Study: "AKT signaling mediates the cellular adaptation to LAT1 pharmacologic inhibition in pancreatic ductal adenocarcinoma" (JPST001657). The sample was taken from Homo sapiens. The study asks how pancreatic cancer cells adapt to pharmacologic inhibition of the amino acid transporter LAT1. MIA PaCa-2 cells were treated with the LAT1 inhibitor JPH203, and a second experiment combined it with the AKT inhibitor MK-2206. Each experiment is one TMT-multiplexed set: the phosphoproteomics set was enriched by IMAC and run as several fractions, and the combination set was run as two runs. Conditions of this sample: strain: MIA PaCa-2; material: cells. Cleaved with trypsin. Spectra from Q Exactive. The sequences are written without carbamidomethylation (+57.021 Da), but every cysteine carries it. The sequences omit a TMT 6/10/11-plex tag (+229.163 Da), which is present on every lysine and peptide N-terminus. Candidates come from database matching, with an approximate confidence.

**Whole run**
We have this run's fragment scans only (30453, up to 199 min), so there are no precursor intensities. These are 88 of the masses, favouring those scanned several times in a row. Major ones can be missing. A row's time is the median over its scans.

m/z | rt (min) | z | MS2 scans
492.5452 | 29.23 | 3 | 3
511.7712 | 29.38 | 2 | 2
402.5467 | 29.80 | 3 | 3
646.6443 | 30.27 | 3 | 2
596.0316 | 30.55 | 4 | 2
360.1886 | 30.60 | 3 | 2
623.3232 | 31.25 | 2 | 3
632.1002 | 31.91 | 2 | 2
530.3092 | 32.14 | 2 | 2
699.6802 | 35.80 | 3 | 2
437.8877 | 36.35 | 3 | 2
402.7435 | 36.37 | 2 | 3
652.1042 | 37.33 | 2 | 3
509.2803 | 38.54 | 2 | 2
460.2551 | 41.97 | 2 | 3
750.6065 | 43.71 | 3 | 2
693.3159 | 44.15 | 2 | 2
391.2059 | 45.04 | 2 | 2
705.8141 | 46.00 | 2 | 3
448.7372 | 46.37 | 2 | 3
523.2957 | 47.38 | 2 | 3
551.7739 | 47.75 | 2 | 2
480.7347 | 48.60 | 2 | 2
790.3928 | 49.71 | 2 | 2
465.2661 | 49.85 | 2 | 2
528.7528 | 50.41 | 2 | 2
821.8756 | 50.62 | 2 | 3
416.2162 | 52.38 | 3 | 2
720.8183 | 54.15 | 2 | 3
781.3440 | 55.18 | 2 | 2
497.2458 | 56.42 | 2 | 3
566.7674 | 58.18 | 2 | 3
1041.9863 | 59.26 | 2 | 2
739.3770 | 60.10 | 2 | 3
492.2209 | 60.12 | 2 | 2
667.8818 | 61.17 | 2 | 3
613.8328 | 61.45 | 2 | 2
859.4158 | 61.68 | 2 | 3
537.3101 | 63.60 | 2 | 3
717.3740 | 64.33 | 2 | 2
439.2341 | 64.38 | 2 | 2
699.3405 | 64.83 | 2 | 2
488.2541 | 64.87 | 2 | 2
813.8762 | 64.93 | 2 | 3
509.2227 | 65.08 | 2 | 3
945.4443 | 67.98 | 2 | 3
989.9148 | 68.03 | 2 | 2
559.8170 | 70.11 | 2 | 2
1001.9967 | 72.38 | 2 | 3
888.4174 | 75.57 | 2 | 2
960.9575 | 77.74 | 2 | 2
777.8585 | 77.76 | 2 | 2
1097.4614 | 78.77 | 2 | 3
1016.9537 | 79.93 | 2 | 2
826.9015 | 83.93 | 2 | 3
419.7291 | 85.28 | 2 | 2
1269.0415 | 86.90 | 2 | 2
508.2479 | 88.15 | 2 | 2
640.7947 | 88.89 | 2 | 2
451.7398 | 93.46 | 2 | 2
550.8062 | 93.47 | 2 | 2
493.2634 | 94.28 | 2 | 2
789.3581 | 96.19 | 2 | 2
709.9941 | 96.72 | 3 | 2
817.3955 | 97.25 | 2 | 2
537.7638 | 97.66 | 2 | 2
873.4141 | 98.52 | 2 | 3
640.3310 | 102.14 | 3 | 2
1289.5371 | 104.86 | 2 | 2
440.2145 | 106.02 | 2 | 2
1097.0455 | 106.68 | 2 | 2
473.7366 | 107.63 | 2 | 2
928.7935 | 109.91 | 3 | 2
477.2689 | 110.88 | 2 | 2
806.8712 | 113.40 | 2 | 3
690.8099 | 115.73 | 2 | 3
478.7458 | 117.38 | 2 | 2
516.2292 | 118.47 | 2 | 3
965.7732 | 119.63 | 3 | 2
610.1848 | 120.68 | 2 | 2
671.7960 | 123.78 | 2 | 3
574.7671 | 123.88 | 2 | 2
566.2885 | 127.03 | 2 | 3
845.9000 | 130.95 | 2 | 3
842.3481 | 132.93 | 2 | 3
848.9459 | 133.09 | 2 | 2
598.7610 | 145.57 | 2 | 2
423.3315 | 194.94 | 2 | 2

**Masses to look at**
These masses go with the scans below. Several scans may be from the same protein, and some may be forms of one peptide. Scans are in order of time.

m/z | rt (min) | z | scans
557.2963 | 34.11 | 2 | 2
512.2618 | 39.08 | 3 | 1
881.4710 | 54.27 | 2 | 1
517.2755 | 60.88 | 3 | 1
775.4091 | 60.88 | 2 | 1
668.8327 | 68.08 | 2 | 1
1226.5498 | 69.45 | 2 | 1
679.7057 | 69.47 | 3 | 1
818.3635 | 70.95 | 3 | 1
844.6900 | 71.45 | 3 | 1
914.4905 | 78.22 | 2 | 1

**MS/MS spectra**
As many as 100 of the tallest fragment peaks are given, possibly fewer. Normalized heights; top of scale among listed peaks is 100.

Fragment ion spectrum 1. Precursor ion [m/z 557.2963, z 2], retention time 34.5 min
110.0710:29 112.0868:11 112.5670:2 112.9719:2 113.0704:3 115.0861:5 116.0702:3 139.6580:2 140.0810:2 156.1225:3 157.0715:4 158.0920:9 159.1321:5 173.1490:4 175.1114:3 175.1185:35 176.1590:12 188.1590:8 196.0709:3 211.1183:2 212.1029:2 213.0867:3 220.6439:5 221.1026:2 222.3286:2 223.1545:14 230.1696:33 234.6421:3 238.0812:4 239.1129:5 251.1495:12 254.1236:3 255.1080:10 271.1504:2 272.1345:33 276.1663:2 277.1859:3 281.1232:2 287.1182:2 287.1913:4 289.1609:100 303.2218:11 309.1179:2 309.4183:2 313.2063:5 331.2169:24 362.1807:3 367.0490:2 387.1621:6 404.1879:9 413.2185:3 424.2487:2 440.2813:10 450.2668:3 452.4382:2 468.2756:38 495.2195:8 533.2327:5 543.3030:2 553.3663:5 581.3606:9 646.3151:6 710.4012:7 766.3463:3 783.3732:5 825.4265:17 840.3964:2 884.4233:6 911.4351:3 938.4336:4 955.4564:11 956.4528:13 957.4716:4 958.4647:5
Assignment: THLEN(+0.98)NR
Certainty: very high, 99%
From: 26S proteasome non-ATPase regulatory subunit 2 (PSMD2, Q13200)
Labelled peaks:
110.0710,imm. H
112.0868,imm. R-NH3
158.0920,y1-NH3
175.1185,y1
223.1545,internal HL-CO
230.1696,intact tag
251.1495,internal HL
271.1504,y2-H2O
272.1345,y2-NH3
289.1609,y2
303.2218,a1
331.2169,b1
387.1621,y3-NH3
404.1879,y3
413.2185,b5^2
440.2813,a2
450.2668,b2-H2O
468.2756,b2
495.2195,internal HLEN(+0.98)
533.2327,y4
553.3663,a3
581.3606,b3
646.3151,y5
710.4012,b4
766.3463,y6-NH3
783.3732,y6
825.4265,b5

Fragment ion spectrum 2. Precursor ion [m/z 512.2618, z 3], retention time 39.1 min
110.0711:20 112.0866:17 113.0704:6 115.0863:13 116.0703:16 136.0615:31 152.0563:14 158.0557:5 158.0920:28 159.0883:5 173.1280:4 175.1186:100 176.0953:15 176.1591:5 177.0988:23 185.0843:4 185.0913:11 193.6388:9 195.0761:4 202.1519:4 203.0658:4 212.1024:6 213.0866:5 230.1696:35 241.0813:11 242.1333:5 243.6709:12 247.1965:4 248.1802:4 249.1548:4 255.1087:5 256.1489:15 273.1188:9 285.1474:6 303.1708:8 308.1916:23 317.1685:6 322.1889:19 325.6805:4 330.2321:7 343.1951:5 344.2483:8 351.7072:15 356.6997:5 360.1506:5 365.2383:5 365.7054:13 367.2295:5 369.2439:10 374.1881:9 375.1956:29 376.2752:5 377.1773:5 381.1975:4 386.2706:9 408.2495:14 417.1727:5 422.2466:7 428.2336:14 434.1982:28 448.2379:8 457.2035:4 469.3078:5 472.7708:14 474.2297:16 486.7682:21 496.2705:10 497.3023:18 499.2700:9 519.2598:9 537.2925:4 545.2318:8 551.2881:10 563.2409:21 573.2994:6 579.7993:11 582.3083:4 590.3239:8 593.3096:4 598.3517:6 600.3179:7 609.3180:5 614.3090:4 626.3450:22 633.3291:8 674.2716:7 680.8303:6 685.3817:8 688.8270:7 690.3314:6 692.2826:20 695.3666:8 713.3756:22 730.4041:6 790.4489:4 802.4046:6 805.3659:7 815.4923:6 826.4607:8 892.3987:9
Assignment: RQESLEEGSDR
Certainty: very high, 99%
From: Rho guanine nucleotide exchange factor 18 (ARHGEF18, Q6ZSZ5)
Labelled peaks:
112.0866,imm. R-NH3
158.0920,y1-NH3
175.1186,y1
193.6388,b1^2
203.0658,internal SD
230.1696,intact tag
249.1548,b2-NH3^2
273.1188,y2-NH3
322.1889,b3^2
356.6997,b4-H2O^2
360.1506,y3-NH3
365.7054,b4^2
377.1773,y3
386.2706,b1
417.1727,y4-NH3
422.2466,b5^2
434.1982,y4
486.7682,b6^2
497.3023,b2-NH3
545.2318,y5-H2O
551.2881,b7^2
563.2409,y5
579.7993,b8^2
614.3090,b9-H2O^2
626.3450,b3-NH3
674.2716,y6-H2O
680.8303,b10^2
692.2826,y6
713.3756,b4-NH3
730.4041,b4
805.3659,y7
826.4607,b5-NH3
892.3987,y8

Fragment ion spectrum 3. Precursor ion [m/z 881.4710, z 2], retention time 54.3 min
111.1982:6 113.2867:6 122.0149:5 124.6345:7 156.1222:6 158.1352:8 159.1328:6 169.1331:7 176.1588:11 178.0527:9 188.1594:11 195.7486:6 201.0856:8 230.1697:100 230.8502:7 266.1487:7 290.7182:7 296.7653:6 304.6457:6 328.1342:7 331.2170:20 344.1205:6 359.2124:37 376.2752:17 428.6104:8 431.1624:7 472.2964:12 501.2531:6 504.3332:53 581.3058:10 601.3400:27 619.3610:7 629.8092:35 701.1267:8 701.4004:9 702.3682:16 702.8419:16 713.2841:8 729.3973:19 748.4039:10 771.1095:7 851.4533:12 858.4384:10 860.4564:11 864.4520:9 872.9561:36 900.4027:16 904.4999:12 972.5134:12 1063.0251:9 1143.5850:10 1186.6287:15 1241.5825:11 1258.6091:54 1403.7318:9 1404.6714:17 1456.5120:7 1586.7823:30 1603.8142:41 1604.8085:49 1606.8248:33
Assignment: ELEQEREDQK
Certainty: very high, 99%
From: Survival of motor neuron-related-splicing factor 30 (SMNDC1, O75940)
Labelled peaks:
230.1697,intact tag
331.2170,a1
359.2124,b1
376.2752,y1
472.2964,b2
504.3332,y2
581.3058,y7^2
601.3400,b3
619.3610,y3
629.8092,b8^2
701.4004,a4
702.3682,y9^2
729.3973,b4
748.4039,y4
858.4384,b5
872.9561,parent-NH3^2
904.4999,y5
1143.5850,b7
1241.5825,b8-NH3
1258.6091,b8
1403.7318,y9

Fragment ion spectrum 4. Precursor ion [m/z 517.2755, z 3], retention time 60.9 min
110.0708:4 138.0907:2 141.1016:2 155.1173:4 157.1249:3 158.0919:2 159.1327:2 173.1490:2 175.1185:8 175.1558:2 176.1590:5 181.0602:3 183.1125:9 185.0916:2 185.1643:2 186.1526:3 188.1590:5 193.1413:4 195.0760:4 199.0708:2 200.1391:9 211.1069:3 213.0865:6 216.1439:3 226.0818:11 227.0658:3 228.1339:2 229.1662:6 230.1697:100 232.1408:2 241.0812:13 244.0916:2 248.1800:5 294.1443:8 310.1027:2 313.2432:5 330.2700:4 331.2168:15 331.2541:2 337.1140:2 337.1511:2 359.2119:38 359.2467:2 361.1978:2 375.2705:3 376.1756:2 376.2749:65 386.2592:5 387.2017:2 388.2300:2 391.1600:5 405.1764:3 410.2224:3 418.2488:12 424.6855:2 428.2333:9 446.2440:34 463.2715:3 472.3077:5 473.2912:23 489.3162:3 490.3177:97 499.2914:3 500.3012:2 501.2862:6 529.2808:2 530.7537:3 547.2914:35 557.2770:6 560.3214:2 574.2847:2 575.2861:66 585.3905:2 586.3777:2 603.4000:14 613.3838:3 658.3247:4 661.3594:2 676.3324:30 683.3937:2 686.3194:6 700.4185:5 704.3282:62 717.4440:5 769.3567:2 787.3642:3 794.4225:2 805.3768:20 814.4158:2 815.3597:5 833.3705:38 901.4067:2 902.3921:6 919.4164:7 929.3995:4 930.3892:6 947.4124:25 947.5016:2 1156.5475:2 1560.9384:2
Assignment: ESEEENLNK
Certainty: very high, 99%
From: Double-stranded RNA-binding protein Staufen homolog 1 (STAU1, O95793)
Labelled peaks:
200.1391,internal NL-CO
226.0818,internal EN-H2O
228.1339,internal NL
230.1697,intact tag
244.0916,internal EN
331.2168,a1
359.2119,b1
359.2467,y1-NH3
376.2749,y1
418.2488,a2
428.2333,b2-H2O
446.2440,b2
472.3077,y2-H2O
473.2912,y2-NH3
490.3177,y2
547.2914,a3
557.2770,b3-H2O
575.2861,b3
585.3905,y3-H2O
586.3777,y3-NH3
603.4000,y3
676.3324,a4
686.3194,b4-H2O
700.4185,y4-NH3
704.3282,b4
717.4440,y4
805.3768,a5
815.3597,b5-H2O
833.3705,b5
919.4164,a6
929.3995,b6-H2O
930.3892,b6-NH3
947.4124,b6

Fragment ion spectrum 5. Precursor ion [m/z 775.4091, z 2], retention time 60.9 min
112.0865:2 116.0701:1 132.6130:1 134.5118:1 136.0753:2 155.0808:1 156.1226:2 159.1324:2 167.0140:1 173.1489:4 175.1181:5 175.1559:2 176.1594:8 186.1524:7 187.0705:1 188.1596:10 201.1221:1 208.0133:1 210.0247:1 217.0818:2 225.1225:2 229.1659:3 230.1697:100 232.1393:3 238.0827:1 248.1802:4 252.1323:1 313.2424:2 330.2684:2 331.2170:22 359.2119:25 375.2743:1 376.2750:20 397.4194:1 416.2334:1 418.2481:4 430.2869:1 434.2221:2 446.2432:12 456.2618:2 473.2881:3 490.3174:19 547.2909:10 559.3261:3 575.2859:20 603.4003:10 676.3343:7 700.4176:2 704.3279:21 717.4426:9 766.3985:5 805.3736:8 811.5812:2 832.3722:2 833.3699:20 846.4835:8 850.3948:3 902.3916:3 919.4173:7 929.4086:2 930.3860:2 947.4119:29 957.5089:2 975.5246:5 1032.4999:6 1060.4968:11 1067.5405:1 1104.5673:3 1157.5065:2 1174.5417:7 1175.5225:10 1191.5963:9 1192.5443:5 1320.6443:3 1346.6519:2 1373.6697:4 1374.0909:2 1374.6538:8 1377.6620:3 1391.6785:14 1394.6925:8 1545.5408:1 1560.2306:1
The same neutral mass as scan 4, in a different charge state and at about the same time. Shared peaks include scan 4's b3, b4, b5, b6, y1, y2, y3 and y4.
Assignment: ESEEENLNK
Certainty: very high, 99%
From: Double-stranded RNA-binding protein Staufen homolog 1 (STAU1, O95793)
Labelled peaks:
217.0818,internal SE
230.1697,intact tag
331.2170,a1
359.2119,b1
376.2750,y1
418.2481,a2
446.2432,b2
473.2881,y2-NH3
490.3174,y2
547.2909,a3
575.2859,b3
603.4003,y3
676.3343,a4
700.4176,y4-NH3
704.3279,b4
717.4426,y4
766.3985,parent-H2O^2
805.3736,a5
833.3699,b5
846.4835,y5
919.4173,a6
929.4086,b6-H2O
930.3860,b6-NH3
947.4119,b6
957.5089,y6-H2O
975.5246,y6
1032.4999,a7
1060.4968,b7
1104.5673,y7
1157.5065,b8-NH3
1174.5417,b8
1191.5963,y8

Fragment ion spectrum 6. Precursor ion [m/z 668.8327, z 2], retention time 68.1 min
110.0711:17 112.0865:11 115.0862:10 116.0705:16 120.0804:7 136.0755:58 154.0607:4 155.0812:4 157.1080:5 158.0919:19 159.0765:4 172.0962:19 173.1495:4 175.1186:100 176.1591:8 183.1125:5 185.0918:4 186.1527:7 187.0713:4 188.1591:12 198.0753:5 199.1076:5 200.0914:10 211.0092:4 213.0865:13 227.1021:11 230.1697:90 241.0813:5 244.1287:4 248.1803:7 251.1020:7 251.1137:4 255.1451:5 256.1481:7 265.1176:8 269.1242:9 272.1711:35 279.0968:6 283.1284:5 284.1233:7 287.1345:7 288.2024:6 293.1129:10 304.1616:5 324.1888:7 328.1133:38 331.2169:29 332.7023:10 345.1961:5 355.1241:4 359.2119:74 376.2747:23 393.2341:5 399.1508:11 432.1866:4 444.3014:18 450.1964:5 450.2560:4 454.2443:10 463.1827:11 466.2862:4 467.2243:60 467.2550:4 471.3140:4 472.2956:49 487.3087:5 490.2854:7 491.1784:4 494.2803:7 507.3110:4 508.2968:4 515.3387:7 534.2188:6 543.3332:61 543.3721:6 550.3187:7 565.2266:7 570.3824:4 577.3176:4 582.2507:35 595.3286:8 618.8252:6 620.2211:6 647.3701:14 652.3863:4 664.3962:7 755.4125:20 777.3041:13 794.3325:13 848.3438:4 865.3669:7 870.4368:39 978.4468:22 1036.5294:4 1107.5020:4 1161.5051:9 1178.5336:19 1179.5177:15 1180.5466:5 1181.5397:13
Assignment: EIAPDDYER
Certainty: very high, 99%
From: Phospholipid-transporting ATPase IG (ATP11C, Q8NB49)
Labelled peaks:
112.0865,imm. R-NH3
136.0755,imm. Y
157.1080,y1-H2O
158.0919,y1-NH3
175.1186,y1
185.0918,internal PD-CO
213.0865,internal PD
230.1697,intact tag
251.1020,internal DY-CO
265.1176,internal YE-CO
279.0968,internal DY
284.1233,internal APD
287.1345,y2-NH3
293.1129,internal YE
304.1616,y2
328.1133,internal PDD
331.2169,a1
359.2119,b1
399.1508,internal APDD
444.3014,a2
450.1964,y3-NH3
467.2243,y3
472.2956,b2
491.1784,internal PDDY
515.3387,a3
543.3332,b3
565.2266,y4-NH3
582.2507,y4
620.2211,internal PDDYE
755.4125,b5
777.3041,y6-NH3
794.3325,y6
848.3438,y7-NH3
865.3669,y7
870.4368,b6
978.4468,y8

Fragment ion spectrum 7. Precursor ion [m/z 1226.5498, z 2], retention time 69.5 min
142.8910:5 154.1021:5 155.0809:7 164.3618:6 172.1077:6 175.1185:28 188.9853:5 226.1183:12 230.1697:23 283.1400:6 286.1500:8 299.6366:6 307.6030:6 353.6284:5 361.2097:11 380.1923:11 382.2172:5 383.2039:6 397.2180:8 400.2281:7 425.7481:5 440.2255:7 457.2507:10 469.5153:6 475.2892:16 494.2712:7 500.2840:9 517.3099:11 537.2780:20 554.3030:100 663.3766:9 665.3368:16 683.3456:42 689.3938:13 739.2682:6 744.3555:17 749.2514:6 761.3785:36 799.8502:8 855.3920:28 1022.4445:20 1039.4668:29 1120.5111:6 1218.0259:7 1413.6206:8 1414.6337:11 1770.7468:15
Assignment: MREDYDSVEQDGDEPGPQR
Certainty: very high, 99%
From: RNA-binding protein 8A (RBM8A, Q9Y5S9)
Labelled peaks:
155.0809,internal PG
175.1185,y1
226.1183,internal PQ
230.1697,intact tag
283.1400,internal GPQ
286.1500,y2-NH3
361.2097,b1
380.1923,internal PGPQ
382.2172,y3-H2O
383.2039,y3-NH3
400.2281,y3
440.2255,y4-NH3
457.2507,y4
500.2840,b2-NH3
517.3099,b2
537.2780,y5-NH3
554.3030,y5
665.3368,y6-H2O
683.3456,y6
744.3555,b4-NH3
761.3785,b4
855.3920,y8
1022.4445,b6-NH3
1039.4668,b6
1218.0259,parent-NH3^2
1413.6206,y13
1414.6337,y13+i

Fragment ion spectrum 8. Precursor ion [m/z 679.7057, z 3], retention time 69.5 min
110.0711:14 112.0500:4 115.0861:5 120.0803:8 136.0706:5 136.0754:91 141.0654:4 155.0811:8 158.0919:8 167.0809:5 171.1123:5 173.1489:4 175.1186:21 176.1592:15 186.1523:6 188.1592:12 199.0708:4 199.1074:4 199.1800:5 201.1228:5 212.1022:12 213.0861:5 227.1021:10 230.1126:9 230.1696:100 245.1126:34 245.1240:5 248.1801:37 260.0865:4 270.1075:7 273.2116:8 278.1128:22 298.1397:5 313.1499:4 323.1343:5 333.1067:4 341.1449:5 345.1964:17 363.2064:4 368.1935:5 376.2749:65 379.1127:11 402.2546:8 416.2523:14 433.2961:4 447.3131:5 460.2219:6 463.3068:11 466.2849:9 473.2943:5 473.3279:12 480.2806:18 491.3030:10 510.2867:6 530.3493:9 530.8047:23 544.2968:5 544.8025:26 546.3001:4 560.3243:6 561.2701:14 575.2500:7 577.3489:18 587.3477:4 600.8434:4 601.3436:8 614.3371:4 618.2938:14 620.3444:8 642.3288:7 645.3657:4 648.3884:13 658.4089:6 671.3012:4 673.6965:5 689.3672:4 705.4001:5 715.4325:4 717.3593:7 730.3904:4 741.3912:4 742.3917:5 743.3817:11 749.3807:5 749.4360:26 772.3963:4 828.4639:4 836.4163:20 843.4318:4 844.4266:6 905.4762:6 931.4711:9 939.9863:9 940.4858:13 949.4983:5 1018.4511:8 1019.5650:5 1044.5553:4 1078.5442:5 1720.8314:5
Assignment: DKEQELSEEDK
Certainty: very high, 99%
From: 26S proteasome non-ATPase regulatory subunit 2 (PSMD2, Q13200)
Labelled peaks:
230.1696,intact tag
345.1964,b1
376.2749,y1
416.2523,b3^2
473.2943,y2-H2O
480.2806,b4^2
491.3030,y2
544.8025,b5^2
601.3436,b6^2
620.3444,y3
673.6965,parent-H2O^3
749.3807,y4
836.4163,y5
949.4983,y6
1078.5442,y7

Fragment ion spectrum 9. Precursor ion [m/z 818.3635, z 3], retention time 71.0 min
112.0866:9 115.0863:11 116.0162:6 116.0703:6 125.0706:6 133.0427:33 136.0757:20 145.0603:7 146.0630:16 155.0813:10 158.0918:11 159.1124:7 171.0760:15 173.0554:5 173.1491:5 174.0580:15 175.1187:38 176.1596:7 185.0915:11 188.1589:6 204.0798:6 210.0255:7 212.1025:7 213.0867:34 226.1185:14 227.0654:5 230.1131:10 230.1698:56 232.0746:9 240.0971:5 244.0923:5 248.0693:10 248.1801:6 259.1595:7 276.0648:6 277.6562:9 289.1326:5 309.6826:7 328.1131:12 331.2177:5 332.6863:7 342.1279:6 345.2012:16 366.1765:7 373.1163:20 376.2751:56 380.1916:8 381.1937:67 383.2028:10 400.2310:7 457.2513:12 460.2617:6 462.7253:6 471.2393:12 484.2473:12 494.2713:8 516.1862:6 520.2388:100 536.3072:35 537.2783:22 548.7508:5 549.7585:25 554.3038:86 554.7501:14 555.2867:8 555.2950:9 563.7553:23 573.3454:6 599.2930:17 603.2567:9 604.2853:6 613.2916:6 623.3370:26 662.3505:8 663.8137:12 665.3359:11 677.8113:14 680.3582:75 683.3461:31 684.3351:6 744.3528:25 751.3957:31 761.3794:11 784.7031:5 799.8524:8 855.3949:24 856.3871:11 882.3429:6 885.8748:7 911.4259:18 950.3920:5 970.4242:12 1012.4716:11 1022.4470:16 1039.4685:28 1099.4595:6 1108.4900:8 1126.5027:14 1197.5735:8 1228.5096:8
Against scan 7, this peptide measures about 0.98 Da heavier. The peaks in common include that scan's b4, b6, y1, y3, y4, y5, y6 and y8.
Assignment: MREDYDSVEQ(+0.98)DGDEPGPQR
Certainty: very high, 99%
From: RNA-binding protein 8A (RBM8A, Q9Y5S9)
Labelled peaks:
112.0866,imm. R-NH3
136.0757,imm. Y
145.0603,internal DG-CO
155.0813,internal PG
158.0918,y1-NH3
173.0554,internal DG
175.1187,y1
226.1185,internal PQ
230.1698,intact tag
259.1595,b2^2
277.6562,y5^2
342.1279,internal DEP
380.1916,internal PGPQ
381.1937,b4^2
383.2028,y3-NH3
400.2310,y3
457.2513,y4
462.7253,b5^2
520.2388,b6^2
537.2783,y5-NH3
554.3038,y5
554.7501,b7-H2O^2
563.7553,b7^2
604.2853,b8-H2O^2
613.2916,b8^2
665.3359,y6-H2O
677.8113,b9^2
683.3461,y6
744.3528,b4-NH3
761.3794,b4
799.8524,b11^2
855.3949,y8
885.8748,b13^2
950.3920,b14^2
970.4242,y9
1022.4470,b6-NH3
1039.4685,b6
1099.4595,y10
1108.4900,b7-H2O
1126.5027,b7
1228.5096,y11

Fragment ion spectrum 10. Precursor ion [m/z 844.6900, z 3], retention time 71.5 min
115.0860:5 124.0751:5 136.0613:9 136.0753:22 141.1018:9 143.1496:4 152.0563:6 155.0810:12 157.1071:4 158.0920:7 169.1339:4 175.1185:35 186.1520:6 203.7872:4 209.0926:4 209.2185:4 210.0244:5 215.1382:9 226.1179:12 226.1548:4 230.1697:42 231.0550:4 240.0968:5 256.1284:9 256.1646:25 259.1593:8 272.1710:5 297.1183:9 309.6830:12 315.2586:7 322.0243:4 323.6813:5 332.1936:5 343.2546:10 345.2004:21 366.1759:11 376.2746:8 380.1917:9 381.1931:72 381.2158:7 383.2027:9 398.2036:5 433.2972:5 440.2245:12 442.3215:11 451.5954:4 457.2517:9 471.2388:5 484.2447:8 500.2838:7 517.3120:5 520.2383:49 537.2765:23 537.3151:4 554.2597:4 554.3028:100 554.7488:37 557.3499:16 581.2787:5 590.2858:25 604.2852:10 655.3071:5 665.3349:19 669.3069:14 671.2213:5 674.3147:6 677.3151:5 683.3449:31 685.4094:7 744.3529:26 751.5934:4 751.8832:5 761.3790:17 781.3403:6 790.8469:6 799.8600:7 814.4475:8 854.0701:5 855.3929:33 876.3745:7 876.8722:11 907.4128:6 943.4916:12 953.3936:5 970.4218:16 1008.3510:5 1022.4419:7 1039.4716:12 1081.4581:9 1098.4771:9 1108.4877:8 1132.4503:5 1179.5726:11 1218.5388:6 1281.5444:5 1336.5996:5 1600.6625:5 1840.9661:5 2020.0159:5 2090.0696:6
Relative to scan 7, this peptide measures about 79.96 Da heavier. Recurring here: that scan's b2, b4, b6, y1, y4, y5, y6 and y8.
Assignment: MREDYDS(+79.97)VEQDGDEPGPQR
Certainty: very high, 99%
From: RNA-binding protein 8A (RBM8A, Q9Y5S9)
Labelled peaks:
136.0753,imm. Y
155.0810,internal PG
157.1071,y1-H2O
158.0920,y1-NH3
175.1185,y1
226.1179,internal PQ
230.1697,intact tag
259.1593,b2^2
323.6813,b3^2
380.1917,internal PGPQ
381.1931,b4^2
383.2027,y3-NH3
440.2245,y4-NH3
457.2517,y4
500.2838,b2-NH3
517.3120,b2
520.2383,b6^2
537.2765,y5-NH3
554.3028,y5
554.7488,b7-H3PO4^2
604.2852,b8-H3PO4^2
665.3349,y6-H2O
683.3449,y6
744.3529,b4-NH3
761.3790,b4
781.3403,y7-NH3
855.3929,y8
876.3745,b13-H3PO4^2
876.8722,b13-H3PO4^2+i
907.4128,b5-NH3
953.3936,y9-NH3
970.4218,y9
1022.4419,b6-NH3
1039.4716,b6
1081.4581,y10-NH3
1098.4771,y10
1108.4877,b7-H3PO4
1336.5996,b9-H3PO4

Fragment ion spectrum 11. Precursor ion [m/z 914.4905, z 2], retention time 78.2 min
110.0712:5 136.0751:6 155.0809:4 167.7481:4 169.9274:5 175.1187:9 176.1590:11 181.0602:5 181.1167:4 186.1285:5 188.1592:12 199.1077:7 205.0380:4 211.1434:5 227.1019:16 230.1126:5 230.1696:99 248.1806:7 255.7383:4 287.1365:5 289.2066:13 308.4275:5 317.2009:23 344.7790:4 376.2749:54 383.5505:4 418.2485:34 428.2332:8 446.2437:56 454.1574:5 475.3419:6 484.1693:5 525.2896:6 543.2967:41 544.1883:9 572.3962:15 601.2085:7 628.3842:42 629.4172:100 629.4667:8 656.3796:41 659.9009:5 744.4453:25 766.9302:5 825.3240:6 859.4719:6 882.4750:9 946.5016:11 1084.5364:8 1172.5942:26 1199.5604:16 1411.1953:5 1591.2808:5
Assignment: SEPIPESN(+0.98)DGPVK
Certainty: very high, 99%
From: Protein disulfide-isomerase A3 (PDIA3, P30101)
Labelled peaks:
155.0809,internal GP
199.1077,internal EP-CO
211.1434,internal PI
227.1019,internal EP
230.1696,intact tag
289.2066,a1
317.2009,b1
376.2749,y1
418.2485,a2
428.2332,b2-H2O
446.2437,b2
475.3419,y2
525.2896,b3-H2O
543.2967,b3
544.1883,internal PESN(+0.98)D
572.3962,y3
601.2085,internal PESN(+0.98)DG
628.3842,a4
629.4172,y4
656.3796,b4
744.4453,y5
859.4719,y6
882.4750,b6
946.5016,y7
1084.5364,b8
1172.5942,y9
1199.5604,b9

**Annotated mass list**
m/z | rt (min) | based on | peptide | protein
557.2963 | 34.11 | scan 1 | THLEN(+0.98)NR | PSMD2
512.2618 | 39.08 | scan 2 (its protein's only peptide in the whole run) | RQESLEEGSDR | ARHGEF18 (rests on one peptide)
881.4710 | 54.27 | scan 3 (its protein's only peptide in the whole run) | ELEQEREDQK | SMNDC1 (rests on one peptide)
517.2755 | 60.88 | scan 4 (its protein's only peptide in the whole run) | ESEEENLNK | STAU1 (rests on one peptide)
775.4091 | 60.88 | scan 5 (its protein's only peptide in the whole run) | ESEEENLNK | STAU1 (rests on one peptide)
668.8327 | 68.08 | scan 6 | EIAPDDYER | ATP11C
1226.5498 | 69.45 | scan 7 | MREDYDSVEQDGDEPGPQR | RBM8A
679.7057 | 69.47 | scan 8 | DKEQELSEEDK | PSMD2
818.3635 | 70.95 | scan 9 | MREDYDSVEQ(+0.98)DGDEPGPQR | RBM8A
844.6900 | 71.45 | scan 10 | MREDYDS(+79.97)VEQDGDEPGPQR | RBM8A
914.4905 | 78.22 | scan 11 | SEPIPESN(+0.98)DGPVK | PDIA3

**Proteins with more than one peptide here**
- Scans 1 and 8: 2 peptides of 26S proteasome non-ATPase regulatory subunit 2 (PSMD2, Q13200). These scans cover residues 40-50 and 351-357 of its 908 residues.